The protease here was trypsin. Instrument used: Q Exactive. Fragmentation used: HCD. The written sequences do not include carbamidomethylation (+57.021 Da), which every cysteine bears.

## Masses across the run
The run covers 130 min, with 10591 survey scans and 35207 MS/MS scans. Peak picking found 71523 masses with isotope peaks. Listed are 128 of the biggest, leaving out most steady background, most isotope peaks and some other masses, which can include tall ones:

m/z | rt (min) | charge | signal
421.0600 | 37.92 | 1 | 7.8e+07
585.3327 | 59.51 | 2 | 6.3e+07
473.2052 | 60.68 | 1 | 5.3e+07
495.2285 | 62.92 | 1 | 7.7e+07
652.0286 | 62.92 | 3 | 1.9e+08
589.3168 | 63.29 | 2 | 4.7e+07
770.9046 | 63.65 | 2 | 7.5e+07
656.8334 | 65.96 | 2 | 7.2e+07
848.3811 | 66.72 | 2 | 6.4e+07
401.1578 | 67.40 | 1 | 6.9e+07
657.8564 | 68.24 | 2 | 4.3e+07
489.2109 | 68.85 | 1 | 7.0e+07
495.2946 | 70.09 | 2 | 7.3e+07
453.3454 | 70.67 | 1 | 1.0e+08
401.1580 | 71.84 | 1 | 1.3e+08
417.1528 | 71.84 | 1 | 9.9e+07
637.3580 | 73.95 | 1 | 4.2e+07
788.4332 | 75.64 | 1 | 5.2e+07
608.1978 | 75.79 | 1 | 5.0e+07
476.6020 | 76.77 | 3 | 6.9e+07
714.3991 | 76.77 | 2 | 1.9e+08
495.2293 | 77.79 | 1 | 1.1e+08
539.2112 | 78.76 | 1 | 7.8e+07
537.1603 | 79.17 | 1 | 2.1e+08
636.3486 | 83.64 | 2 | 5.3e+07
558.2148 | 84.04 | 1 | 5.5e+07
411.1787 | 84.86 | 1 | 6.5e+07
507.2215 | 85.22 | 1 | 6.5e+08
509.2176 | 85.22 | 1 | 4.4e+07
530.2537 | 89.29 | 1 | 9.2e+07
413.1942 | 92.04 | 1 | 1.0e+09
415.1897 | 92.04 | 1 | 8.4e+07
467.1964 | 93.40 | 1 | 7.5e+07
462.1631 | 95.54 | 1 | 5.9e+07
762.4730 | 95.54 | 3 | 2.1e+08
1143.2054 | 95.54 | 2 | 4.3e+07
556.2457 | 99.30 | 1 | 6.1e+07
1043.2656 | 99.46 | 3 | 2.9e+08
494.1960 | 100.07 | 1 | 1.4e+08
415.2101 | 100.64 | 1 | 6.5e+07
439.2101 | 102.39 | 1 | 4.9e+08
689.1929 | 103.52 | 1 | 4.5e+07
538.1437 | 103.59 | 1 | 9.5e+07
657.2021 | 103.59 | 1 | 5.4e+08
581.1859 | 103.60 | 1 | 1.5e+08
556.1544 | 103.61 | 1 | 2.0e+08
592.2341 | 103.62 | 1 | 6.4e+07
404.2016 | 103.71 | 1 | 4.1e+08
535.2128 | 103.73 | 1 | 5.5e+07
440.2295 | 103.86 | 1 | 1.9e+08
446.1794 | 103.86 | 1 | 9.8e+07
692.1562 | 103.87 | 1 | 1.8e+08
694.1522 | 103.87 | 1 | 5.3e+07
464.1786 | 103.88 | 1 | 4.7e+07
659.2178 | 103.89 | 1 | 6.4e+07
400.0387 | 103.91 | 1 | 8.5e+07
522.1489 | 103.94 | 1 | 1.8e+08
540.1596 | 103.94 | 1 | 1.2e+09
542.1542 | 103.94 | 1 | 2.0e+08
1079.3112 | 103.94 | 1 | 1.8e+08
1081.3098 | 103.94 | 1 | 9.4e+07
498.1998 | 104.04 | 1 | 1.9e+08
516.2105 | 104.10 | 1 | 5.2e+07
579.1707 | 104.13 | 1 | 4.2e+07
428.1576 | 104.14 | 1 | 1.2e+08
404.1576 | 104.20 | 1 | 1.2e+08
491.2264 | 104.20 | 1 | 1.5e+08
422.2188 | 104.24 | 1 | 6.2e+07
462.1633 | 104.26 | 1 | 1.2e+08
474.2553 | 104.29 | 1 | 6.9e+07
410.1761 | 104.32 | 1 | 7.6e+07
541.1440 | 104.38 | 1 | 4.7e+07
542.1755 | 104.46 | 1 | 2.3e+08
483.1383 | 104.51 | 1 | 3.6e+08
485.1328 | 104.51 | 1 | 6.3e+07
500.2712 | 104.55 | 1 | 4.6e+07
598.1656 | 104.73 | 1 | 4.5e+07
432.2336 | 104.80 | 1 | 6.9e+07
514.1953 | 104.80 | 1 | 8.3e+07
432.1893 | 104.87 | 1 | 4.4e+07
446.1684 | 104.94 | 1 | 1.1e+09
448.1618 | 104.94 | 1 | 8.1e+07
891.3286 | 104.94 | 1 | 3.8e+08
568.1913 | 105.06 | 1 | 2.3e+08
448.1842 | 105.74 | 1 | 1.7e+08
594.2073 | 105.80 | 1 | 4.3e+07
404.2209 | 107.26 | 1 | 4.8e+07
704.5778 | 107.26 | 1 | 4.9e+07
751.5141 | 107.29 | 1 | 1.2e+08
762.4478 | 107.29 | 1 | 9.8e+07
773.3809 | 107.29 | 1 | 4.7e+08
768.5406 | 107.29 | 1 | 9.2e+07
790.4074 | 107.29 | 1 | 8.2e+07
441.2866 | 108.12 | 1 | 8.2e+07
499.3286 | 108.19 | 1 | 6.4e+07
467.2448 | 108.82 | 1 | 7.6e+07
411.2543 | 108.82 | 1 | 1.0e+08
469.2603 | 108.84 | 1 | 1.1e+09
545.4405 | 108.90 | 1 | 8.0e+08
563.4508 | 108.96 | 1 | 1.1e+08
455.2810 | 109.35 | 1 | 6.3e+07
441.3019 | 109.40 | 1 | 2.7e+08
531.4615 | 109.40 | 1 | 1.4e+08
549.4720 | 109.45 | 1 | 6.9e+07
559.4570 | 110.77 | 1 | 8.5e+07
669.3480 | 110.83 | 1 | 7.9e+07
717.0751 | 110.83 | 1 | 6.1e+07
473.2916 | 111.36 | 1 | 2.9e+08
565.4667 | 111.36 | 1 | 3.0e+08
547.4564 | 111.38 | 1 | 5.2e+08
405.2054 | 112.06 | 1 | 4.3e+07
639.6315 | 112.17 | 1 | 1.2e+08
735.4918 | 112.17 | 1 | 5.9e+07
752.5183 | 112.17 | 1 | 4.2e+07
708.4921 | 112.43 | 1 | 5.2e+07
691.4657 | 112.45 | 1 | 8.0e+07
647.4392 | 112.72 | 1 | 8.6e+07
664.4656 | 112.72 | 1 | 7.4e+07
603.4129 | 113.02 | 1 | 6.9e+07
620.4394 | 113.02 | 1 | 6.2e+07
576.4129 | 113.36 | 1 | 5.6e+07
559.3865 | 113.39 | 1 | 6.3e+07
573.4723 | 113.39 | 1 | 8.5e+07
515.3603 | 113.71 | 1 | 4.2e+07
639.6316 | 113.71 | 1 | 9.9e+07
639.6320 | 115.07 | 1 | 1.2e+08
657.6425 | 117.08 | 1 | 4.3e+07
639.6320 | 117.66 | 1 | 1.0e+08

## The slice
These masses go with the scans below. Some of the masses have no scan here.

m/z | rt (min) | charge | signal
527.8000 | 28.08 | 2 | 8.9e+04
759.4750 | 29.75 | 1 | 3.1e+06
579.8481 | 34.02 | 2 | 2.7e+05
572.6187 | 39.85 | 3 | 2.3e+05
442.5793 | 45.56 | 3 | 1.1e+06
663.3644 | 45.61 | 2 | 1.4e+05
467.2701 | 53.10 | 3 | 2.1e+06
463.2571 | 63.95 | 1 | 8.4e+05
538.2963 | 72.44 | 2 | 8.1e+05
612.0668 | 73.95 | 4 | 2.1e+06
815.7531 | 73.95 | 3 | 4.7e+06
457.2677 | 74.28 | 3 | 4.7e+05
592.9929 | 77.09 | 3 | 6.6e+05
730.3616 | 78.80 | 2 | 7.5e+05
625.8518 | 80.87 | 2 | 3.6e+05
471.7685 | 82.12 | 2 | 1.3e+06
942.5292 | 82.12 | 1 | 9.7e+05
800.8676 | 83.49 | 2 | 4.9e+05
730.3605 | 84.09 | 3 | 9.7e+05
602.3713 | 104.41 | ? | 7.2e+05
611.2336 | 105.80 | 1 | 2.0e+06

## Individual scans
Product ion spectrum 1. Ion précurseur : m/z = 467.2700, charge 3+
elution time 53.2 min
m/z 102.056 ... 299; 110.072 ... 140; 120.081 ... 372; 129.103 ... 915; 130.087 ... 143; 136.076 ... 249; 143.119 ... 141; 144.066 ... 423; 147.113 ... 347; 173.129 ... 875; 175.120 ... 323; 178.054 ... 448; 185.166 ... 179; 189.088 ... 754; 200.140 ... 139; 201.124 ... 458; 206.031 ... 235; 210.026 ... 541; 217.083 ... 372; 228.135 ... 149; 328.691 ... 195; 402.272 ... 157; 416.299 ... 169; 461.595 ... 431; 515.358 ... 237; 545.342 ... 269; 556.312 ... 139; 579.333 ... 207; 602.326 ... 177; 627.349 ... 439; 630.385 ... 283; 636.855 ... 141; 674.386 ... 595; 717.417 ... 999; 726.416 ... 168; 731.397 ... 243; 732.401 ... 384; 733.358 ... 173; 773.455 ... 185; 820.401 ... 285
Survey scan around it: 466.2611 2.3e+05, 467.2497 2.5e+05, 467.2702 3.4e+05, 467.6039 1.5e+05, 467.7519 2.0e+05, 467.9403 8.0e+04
Plausible peptides:
1. KNEIIQEELRK 0.98
Assignments: 147.113 -> y1, 416.299 -> y3, 545.342 -> y4, 674.386 -> y5, 579.333 -> y9++, 726.416 -> b6, 627.349 -> b10++, 129.103 -> y1-H2O, 130.087 -> y1-NH3, 200.140 -> y3-NH3++, 328.691 -> y5-H2O++, 461.595 -> precursor-NH3+++, 102.056 -> Imm-E

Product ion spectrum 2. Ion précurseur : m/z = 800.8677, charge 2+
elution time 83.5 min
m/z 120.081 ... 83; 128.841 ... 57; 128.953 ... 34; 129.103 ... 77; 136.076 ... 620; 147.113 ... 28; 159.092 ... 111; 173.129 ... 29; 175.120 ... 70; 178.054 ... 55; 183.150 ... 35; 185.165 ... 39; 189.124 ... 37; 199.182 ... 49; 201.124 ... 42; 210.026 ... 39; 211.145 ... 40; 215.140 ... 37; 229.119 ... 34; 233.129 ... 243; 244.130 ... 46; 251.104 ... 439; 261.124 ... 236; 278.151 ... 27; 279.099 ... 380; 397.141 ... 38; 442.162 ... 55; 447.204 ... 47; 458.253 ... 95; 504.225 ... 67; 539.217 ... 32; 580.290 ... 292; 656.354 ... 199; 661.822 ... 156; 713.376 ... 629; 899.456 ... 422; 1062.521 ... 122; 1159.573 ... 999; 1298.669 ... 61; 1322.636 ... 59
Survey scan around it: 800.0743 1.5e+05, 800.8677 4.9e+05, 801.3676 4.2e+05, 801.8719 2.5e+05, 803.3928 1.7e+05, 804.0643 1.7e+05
Plausible peptides:
1. DYYPYWGPTPWR 0.99
Assignments: 175.120 -> y1, 458.253 -> y3, 656.354 -> y5, 713.376 -> y6, 899.456 -> y7, 1062.521 -> y8, 1159.573 -> y9, 580.290 -> y9++, 1322.636 -> y10, 661.822 -> y10++, 279.099 -> b2, 442.162 -> b3, 539.217 -> b4, 251.104 -> a2, 233.129 -> YP-CO internal, 261.124 -> YP internal, 447.204 -> PYW internal, 504.225 -> PYWG internal, 136.076 -> Imm-Y, 159.092 -> Imm-W

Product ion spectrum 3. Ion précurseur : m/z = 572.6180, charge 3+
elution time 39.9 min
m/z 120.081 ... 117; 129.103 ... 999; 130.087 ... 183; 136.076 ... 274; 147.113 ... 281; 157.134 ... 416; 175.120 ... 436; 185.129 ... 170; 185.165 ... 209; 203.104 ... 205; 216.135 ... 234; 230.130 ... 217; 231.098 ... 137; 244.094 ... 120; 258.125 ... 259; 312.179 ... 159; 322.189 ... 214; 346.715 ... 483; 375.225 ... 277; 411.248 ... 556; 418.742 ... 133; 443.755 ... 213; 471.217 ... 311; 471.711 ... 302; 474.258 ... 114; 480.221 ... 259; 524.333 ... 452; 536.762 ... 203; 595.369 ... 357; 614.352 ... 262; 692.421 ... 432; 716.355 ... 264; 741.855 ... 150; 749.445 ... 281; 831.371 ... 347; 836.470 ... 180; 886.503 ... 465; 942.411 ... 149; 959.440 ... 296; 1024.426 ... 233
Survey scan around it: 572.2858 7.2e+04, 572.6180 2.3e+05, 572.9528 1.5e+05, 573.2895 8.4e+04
Plausible peptides:
1. SKQEYDESGPAIVHR 0.98
Assignments: 175.120 -> y1, 312.179 -> y2, 411.248 -> y3, 524.333 -> y4, 595.369 -> y5, 692.421 -> y6, 346.715 -> y6++, 749.445 -> y7, 375.225 -> y7++, 836.470 -> y8, 418.742 -> y8++, 216.135 -> b2, 1024.426 -> b9, 474.258 -> y9-H2O++, 741.855 -> y13-H2O++, 157.134 -> AI-CO internal, 185.129 -> AI internal, 136.076 -> Imm-Y

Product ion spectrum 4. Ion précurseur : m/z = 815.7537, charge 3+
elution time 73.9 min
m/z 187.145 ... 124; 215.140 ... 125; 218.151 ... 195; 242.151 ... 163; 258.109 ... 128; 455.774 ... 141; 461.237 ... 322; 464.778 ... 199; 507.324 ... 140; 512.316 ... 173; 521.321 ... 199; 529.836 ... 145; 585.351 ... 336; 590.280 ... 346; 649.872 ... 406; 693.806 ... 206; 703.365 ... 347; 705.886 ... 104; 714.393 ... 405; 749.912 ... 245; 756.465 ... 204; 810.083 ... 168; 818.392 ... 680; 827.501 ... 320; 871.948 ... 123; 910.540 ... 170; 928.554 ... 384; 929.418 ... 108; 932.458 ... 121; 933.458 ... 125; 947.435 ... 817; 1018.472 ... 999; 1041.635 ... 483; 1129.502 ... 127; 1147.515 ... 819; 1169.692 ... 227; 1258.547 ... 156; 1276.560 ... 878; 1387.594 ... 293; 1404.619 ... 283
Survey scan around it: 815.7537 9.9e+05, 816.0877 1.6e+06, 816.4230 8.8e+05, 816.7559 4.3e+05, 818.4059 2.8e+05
Plausible peptides:
1. KKLEGTIGTLQEEAEDLENEAK 0.99
Assignments: 218.151 -> y2, 461.237 -> y4, 590.280 -> y5, 703.365 -> y6, 818.392 -> y7, 947.435 -> y8, 1018.472 -> y9, 1147.515 -> y10, 1276.560 -> y11, 1404.619 -> y12, 827.501 -> b8, 928.554 -> b9, 464.778 -> b9++, 1041.635 -> b10, 521.321 -> b10++, 1169.692 -> b11, 585.351 -> b11++, 649.872 -> b12++, 714.393 -> b13++, 749.912 -> b14++, 871.948 -> b16++, 929.418 -> y8-H2O, 1129.502 -> y10-H2O, 1258.547 -> y11-H2O, 1387.594 -> y12-NH3, 693.806 -> y12-H2O++, 910.540 -> b9-H2O, 455.774 -> b9-H2O++, 512.316 -> b10-H2O++, 705.886 -> b13-NH3++, 810.083 -> precursor-NH3+++, 187.145 -> TI-CO internal, 215.140 -> TI internal, 242.151 -> LQ internal, 258.109 -> QE internal

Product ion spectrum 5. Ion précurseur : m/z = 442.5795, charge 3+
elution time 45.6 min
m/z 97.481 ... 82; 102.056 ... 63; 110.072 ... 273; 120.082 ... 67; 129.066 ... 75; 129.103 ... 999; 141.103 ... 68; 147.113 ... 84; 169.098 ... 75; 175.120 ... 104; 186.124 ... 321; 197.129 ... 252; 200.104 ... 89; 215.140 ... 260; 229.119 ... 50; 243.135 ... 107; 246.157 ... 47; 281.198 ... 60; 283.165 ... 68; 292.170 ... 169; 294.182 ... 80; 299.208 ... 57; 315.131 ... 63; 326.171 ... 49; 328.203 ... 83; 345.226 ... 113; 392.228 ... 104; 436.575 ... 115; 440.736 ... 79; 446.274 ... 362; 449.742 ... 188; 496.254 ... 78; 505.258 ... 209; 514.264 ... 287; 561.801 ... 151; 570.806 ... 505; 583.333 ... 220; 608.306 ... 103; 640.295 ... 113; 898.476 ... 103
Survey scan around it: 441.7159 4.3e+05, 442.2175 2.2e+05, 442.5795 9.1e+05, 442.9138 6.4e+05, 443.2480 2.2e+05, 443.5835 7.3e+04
Plausible peptides:
1. GKLEDSLHTVAR 0.99
Assignments: 175.120 -> y1, 246.157 -> y2, 345.226 -> y3, 446.274 -> y4, 583.333 -> y5, 292.170 -> y5++, 392.228 -> y7++, 898.476 -> y8, 449.742 -> y8++, 514.264 -> y9++, 570.806 -> y10++, 186.124 -> b2, 299.208 -> b3, 440.736 -> b8++, 328.203 -> y3-NH3, 283.165 -> y5-H2O++, 505.258 -> y9-H2O++, 561.801 -> y10-H2O++, 169.098 -> b2-NH3, 281.198 -> b3-H2O, 141.103 -> b3-H2O++, 436.575 -> precursor-H2O+++, 215.140 -> LE-CO internal, 243.135 -> LE internal, 102.056 -> Imm-E, 110.072 -> Imm-H

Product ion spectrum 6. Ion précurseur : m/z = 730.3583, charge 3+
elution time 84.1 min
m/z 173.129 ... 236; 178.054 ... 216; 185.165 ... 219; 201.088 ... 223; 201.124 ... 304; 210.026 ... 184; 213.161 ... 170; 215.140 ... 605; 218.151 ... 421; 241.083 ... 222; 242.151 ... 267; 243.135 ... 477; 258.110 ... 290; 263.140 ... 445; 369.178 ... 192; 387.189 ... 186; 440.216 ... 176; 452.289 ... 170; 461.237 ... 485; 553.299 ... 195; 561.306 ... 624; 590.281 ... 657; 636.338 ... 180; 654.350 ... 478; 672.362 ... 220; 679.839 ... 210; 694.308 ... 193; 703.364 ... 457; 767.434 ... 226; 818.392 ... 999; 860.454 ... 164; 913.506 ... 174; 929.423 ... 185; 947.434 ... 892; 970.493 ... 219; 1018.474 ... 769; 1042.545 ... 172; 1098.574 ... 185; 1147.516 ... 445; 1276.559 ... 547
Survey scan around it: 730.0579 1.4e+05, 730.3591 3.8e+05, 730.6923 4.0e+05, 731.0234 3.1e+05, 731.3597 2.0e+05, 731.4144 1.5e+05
Relative to scan 4, this peptide measures about 256.19 Da lighter. Recurring here: scan 4's y4, y5, y6, y7, y8, y9, y10 and y11. Shifted by that mass: scan 4's b9 to 672.362 (b7 here), b11 to 913.506 (b9 here).
Plausible peptides:
1. LEGTIGTLQEEAEDLENEAK 0.98
Assignments: 218.151 -> y2, 461.237 -> y4, 590.281 -> y5, 703.364 -> y6, 818.392 -> y7, 947.434 -> y8, 1018.474 -> y9, 1147.516 -> y10, 1276.559 -> y11, 243.135 -> b2, 672.362 -> b7, 913.506 -> b9, 1042.545 -> b10, 201.124 -> y2-NH3, 929.423 -> y8-H2O, 553.299 -> b6-H2O, 654.350 -> b7-H2O, 767.434 -> b8-H2O, 215.140 -> a2, 201.088 -> EA internal, 242.151 -> LQ internal, 258.110 -> QE internal

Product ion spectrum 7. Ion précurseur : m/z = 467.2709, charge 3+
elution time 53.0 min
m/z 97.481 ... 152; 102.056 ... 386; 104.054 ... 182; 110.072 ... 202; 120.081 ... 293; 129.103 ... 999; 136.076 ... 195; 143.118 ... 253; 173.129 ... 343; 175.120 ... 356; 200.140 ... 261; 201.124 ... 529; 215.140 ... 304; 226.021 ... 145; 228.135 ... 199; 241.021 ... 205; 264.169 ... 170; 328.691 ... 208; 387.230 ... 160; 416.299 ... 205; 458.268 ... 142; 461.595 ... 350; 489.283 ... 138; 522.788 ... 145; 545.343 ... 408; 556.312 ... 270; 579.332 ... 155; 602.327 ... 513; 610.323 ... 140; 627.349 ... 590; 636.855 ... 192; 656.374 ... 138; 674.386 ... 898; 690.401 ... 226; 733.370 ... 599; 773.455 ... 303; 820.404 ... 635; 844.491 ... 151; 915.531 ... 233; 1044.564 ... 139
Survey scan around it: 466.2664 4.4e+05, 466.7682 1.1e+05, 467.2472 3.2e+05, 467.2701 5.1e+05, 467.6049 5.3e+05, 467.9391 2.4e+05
The same precursor as scan 1 and at about the same time. Shared peaks include that scan's b10++, y3, y4, y5 and y9++.
Plausible peptides:
1. KNEIIQEELRK 0.98
Assignments: 416.299 -> y3, 545.343 -> y4, 674.386 -> y5, 915.531 -> y7, 458.268 -> y7++, 579.332 -> y9++, 627.349 -> b10++, 129.103 -> y1-H2O, 200.140 -> y3-NH3++, 264.169 -> y4-H2O++, 656.374 -> y5-H2O, 328.691 -> y5-H2O++, 461.595 -> precursor-NH3+++, 102.056 -> Imm-E

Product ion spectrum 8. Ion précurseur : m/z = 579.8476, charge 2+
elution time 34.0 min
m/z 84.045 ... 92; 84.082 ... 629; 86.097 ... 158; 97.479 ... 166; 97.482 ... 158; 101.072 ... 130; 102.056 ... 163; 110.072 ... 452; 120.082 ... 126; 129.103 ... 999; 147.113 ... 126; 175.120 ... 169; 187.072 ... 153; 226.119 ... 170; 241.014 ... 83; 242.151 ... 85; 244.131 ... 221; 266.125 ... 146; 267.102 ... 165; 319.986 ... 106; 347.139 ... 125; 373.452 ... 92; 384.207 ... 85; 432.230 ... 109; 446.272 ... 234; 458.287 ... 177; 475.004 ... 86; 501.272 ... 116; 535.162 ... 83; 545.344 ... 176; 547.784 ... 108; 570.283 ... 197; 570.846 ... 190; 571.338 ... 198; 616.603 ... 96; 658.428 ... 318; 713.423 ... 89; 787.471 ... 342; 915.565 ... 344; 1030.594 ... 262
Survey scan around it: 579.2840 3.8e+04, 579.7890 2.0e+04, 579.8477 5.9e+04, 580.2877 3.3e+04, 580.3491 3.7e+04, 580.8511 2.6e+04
Plausible peptides:
1. KDKELVATVR 0.99
Assignments: 175.120 -> y1, 446.272 -> y4, 545.344 -> y5, 658.428 -> y6, 787.471 -> y7, 915.565 -> y8, 458.287 -> y8++, 1030.594 -> y9, 244.131 -> b2, 501.272 -> b4, 713.423 -> b6, 226.119 -> b2-H2O, 570.846 -> precursor-H2O++, 571.338 -> precursor-NH3++, 84.045 -> Imm-E-H2O, 84.082 -> Imm-K-NH3, 86.097 -> Imm-L/I, 102.056 -> Imm-E

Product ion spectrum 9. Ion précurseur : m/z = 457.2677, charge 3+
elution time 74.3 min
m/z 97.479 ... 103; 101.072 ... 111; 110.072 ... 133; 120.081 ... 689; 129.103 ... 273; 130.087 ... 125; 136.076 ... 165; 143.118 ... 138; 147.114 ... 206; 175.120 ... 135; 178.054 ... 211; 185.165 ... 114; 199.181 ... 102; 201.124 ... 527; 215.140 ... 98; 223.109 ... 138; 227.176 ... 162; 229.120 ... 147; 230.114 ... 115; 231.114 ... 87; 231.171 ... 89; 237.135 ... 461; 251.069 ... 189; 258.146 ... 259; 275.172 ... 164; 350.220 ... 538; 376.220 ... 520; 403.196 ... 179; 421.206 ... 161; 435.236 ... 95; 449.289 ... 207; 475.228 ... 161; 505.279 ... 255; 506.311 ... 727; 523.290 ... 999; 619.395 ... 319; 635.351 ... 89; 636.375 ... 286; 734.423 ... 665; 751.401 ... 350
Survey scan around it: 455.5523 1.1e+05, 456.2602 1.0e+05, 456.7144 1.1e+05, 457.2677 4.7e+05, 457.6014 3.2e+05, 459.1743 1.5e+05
Plausible peptides:
1. VHLVGIDIFTQK 0.99
Assignments: 147.114 -> y1, 275.172 -> y2, 376.220 -> y3, 523.290 -> y4, 636.375 -> y5, 751.401 -> y6, 237.135 -> b2, 350.220 -> b3, 449.289 -> b4, 506.311 -> b5, 619.395 -> b6, 734.423 -> b7, 129.103 -> y1-H2O, 130.087 -> y1-NH3, 258.146 -> y2-NH3, 505.279 -> y4-H2O, 201.124 -> ID-CO internal, 229.120 -> ID internal, 230.114 -> TQ internal, 101.072 -> Imm-Q, 110.072 -> Imm-H, 120.081 -> Imm-F

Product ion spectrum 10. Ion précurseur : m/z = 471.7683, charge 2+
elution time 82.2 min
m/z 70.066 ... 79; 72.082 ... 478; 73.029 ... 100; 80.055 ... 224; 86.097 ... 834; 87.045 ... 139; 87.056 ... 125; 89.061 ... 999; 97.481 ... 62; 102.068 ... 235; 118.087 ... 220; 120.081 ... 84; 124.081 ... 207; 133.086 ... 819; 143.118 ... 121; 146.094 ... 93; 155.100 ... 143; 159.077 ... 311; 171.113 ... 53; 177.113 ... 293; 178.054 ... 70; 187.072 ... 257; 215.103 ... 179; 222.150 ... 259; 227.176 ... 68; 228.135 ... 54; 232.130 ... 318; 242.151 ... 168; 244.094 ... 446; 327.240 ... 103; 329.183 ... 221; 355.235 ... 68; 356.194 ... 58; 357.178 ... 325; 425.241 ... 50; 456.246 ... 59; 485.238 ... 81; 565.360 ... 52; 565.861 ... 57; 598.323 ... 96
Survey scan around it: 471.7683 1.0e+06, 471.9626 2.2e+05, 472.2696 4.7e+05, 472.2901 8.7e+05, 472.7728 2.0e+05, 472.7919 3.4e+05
Plausible peptides:
1. DAGIIAGLNV 0.99
Assignments: 118.087 -> y1, 232.130 -> y2, 187.072 -> b2, 244.094 -> b3, 357.178 -> b4, 598.323 -> b7, 215.103 -> y2-NH3, 456.246 -> y5-NH3, 159.077 -> a2, 329.183 -> a4, 143.118 -> GI-CO internal, 171.113 -> GI internal, 227.176 -> II internal, 228.135 -> LN internal, 242.151 -> AGI internal, 355.235 -> AGII internal, 356.194 -> AGLN internal, 72.082 -> Imm-V, 86.097 -> Imm-L/I, 87.056 -> Imm-N

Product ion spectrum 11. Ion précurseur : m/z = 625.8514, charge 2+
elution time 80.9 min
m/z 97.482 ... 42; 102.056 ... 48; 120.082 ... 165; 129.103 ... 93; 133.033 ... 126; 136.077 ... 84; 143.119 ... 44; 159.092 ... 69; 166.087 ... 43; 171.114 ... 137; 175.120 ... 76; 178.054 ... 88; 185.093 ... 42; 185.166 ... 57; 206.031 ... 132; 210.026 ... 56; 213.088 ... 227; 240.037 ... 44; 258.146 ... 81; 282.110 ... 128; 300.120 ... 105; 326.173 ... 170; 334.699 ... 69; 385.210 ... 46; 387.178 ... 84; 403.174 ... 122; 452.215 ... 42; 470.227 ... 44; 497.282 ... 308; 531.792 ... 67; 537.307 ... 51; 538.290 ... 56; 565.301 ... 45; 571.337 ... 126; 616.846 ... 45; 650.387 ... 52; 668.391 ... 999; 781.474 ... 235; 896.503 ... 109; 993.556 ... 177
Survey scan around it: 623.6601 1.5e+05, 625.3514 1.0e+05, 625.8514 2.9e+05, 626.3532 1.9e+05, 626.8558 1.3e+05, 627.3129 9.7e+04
Plausible peptides:
1. LGSPDLPPWLR 0.99
Assignments: 175.120 -> y1, 571.337 -> y4, 668.391 -> y5, 334.699 -> y5++, 781.474 -> y6, 896.503 -> y7, 993.556 -> y8, 497.282 -> y8++, 171.114 -> b2, 258.146 -> b3, 470.227 -> b5, 531.792 -> y9-H2O++, 452.215 -> b5-H2O, 565.301 -> b6-H2O, 143.119 -> a2, 616.846 -> precursor-H2O++, 185.093 -> SP internal, 213.088 -> PD internal, 282.110 -> SPD-H2O internal, 300.120 -> SPD internal, 326.173 -> PDL internal, 159.092 -> Imm-W

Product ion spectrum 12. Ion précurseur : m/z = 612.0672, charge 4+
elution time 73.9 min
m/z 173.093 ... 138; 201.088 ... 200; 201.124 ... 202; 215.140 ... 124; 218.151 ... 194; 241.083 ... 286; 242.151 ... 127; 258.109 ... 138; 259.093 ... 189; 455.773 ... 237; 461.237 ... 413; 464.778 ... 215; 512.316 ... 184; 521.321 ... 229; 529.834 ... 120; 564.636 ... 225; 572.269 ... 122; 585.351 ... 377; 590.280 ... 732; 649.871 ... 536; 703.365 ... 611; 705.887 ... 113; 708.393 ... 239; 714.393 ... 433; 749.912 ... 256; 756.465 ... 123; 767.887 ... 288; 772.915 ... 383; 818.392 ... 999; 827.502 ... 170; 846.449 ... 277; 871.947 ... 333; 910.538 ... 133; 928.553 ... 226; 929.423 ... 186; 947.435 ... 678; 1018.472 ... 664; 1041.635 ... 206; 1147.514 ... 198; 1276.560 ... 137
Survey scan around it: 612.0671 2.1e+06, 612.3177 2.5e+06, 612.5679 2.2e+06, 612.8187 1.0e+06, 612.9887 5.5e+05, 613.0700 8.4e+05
The same neutral mass as scan 4, at another charge and at about the same time. Recurring here: that scan's y4, y5, y6, y7, y8, y9, y10 and y11.
Plausible peptides:
1. KKLEGTIGTLQEEAEDLENEAK 0.99
Assignments: 218.151 -> y2, 461.237 -> y4, 590.280 -> y5, 703.365 -> y6, 818.392 -> y7, 947.435 -> y8, 1018.472 -> y9, 1147.514 -> y10, 1276.560 -> y11, 827.502 -> b8, 928.553 -> b9, 464.778 -> b9++, 1041.635 -> b10, 521.321 -> b10++, 585.351 -> b11++, 649.871 -> b12++, 714.393 -> b13++, 749.912 -> b14++, 871.947 -> b16++, 201.124 -> y2-NH3, 572.269 -> y5-H2O, 929.423 -> y8-H2O, 910.538 -> b9-H2O, 455.773 -> b9-H2O++, 512.316 -> b10-H2O++, 705.887 -> b13-NH3++, 173.093 -> EA-CO internal, 201.088 -> EA internal, 215.140 -> TI internal, 241.083 -> EE-H2O internal, 242.151 -> LQ internal, 258.109 -> QE internal, 259.093 -> EE internal

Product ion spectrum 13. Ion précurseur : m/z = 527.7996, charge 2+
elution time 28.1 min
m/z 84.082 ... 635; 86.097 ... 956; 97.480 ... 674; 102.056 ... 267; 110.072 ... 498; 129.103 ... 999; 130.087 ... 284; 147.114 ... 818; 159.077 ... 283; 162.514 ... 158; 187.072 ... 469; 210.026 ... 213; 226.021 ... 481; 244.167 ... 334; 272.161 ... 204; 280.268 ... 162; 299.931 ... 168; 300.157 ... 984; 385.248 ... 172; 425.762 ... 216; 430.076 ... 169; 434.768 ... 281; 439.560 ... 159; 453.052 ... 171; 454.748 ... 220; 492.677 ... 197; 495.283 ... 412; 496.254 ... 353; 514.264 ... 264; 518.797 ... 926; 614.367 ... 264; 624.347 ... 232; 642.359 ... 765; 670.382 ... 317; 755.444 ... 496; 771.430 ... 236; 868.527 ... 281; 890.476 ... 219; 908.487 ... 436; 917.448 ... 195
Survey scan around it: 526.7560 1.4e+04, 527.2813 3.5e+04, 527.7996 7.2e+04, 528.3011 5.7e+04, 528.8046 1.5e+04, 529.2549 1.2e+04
Plausible peptides:
1. GELIKETHK 0.98
Assignments: 147.114 -> y1, 514.264 -> y4, 642.359 -> y5, 755.444 -> y6, 868.527 -> y7, 434.768 -> y7++, 187.072 -> b2, 300.157 -> b3, 670.382 -> b6, 771.430 -> b7, 908.487 -> b8, 454.748 -> b8++, 129.103 -> y1-H2O, 130.087 -> y1-NH3, 496.254 -> y4-H2O, 624.347 -> y5-H2O, 425.762 -> y7-H2O++, 890.476 -> b8-H2O, 159.077 -> a2, 272.161 -> a3, 518.797 -> precursor-H2O++, 84.082 -> Imm-K-NH3, 86.097 -> Imm-L/I, 102.056 -> Imm-E, 110.072 -> Imm-H

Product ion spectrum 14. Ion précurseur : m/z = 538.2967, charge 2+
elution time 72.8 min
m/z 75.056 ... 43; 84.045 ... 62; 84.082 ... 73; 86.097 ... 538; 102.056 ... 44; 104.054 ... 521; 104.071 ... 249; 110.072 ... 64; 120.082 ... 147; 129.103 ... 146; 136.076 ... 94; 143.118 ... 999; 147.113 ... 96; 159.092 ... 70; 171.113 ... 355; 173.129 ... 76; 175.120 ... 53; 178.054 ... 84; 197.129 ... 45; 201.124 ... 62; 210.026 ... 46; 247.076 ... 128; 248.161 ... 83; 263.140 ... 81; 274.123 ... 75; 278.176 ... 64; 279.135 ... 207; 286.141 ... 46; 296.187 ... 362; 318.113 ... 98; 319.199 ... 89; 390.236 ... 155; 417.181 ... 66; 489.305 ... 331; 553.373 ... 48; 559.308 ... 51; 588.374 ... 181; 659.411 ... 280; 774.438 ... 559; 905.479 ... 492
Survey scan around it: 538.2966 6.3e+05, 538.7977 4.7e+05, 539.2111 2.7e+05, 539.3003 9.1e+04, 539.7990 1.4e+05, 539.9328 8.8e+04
Plausible peptides:
1. GIMDAVVAATK 0.99
Assignments: 147.113 -> y1, 248.161 -> y2, 319.199 -> y3, 390.236 -> y4, 489.305 -> y5, 588.374 -> y6, 659.411 -> y7, 774.438 -> y8, 905.479 -> y9, 171.113 -> b2, 417.181 -> b4, 129.103 -> y1-H2O, 143.118 -> a2, 247.076 -> MD internal, 286.141 -> DAV internal, 318.113 -> MDA internal, 84.082 -> Imm-K-NH3, 86.097 -> Imm-L/I, 104.054 -> Imm-M

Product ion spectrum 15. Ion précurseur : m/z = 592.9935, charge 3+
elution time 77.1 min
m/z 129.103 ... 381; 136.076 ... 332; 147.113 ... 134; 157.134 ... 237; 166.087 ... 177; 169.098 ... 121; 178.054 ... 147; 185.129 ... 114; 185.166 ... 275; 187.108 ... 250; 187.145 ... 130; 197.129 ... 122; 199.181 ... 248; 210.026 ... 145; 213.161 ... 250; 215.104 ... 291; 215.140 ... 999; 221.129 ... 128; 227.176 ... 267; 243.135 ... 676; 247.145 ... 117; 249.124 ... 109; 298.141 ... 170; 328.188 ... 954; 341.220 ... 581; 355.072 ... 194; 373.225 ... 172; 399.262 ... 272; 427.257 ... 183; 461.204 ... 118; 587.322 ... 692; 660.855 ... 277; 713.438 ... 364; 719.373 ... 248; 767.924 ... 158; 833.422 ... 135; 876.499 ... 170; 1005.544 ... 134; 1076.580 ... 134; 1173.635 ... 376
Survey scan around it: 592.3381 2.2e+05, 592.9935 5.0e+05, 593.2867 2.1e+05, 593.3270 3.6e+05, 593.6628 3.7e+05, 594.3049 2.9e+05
Plausible peptides:
1. IDINFPAEYPFKPPK at M+1 0.85
2. anything else 0.15
Assignments: 147.113 -> y1, 341.220 -> y3, 713.438 -> y6, 876.499 -> y7, 1005.544 -> y8, 1076.580 -> y9, 1173.635 -> y10, 587.322 -> y10++, 660.855 -> y11++, 129.103 -> y1-H2O, 298.141 -> PAE internal, 373.225 -> PFK internal, 461.204 -> PAEY internal, 136.076 -> Imm-Y

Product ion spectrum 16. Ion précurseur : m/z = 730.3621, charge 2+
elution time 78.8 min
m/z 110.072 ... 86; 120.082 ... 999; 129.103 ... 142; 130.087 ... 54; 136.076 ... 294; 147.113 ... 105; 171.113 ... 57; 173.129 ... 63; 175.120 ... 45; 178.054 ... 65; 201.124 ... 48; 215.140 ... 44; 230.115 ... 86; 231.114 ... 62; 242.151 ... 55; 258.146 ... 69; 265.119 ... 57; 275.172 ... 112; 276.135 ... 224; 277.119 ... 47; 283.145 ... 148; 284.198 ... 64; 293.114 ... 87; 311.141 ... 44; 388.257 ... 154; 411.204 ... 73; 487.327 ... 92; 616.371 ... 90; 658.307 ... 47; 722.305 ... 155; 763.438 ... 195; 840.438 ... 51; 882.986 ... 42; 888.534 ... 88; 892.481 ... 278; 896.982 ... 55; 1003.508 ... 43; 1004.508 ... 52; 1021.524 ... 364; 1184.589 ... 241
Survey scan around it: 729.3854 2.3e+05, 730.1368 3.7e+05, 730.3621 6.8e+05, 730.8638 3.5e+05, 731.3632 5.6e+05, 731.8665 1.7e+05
Plausible peptides:
1. AGFYEEFEVLQK 0.99
Assignments: 147.113 -> y1, 275.172 -> y2, 388.257 -> y3, 487.327 -> y4, 616.371 -> y5, 763.438 -> y6, 892.481 -> y7, 1021.524 -> y8, 1184.589 -> y9, 276.135 -> b3, 129.103 -> y1-H2O, 130.087 -> y1-NH3, 258.146 -> y2-NH3, 1003.508 -> y8-H2O, 242.151 -> LQ internal, 265.119 -> YE-CO internal, 277.119 -> EF internal, 283.145 -> FY-CO internal, 293.114 -> YE internal, 311.141 -> FY internal, 120.082 -> Imm-F, 136.076 -> Imm-Y, 1004.508 -> y8-H2O isotope

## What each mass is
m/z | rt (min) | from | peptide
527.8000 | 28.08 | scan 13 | GELIKETHK
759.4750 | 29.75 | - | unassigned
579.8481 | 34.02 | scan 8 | KDKELVATVR
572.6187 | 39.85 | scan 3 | SKQEYDESGPAIVHR
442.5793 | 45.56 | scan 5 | GKLEDSLHTVAR
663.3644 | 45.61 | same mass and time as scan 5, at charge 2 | GKLEDSLHTVAR
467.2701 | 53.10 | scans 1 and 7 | KNEIIQEELRK
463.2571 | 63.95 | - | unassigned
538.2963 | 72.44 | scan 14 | GIMDAVVAATK
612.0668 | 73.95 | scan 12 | KKLEGTIGTLQEEAEDLENEAK
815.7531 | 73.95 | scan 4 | KKLEGTIGTLQEEAEDLENEAK
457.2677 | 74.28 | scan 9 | VHLVGIDIFTQK
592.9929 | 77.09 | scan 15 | IDINFPAEYPFKPPK at M+1
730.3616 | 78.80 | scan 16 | AGFYEEFEVLQK
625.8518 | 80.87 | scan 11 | LGSPDLPPWLR
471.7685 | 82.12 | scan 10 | DAGIIAGLNV
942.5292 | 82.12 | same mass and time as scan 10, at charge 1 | DAGIIAGLNV
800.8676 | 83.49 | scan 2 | DYYPYWGPTPWR
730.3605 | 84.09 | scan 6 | LEGTIGTLQEEAEDLENEAK
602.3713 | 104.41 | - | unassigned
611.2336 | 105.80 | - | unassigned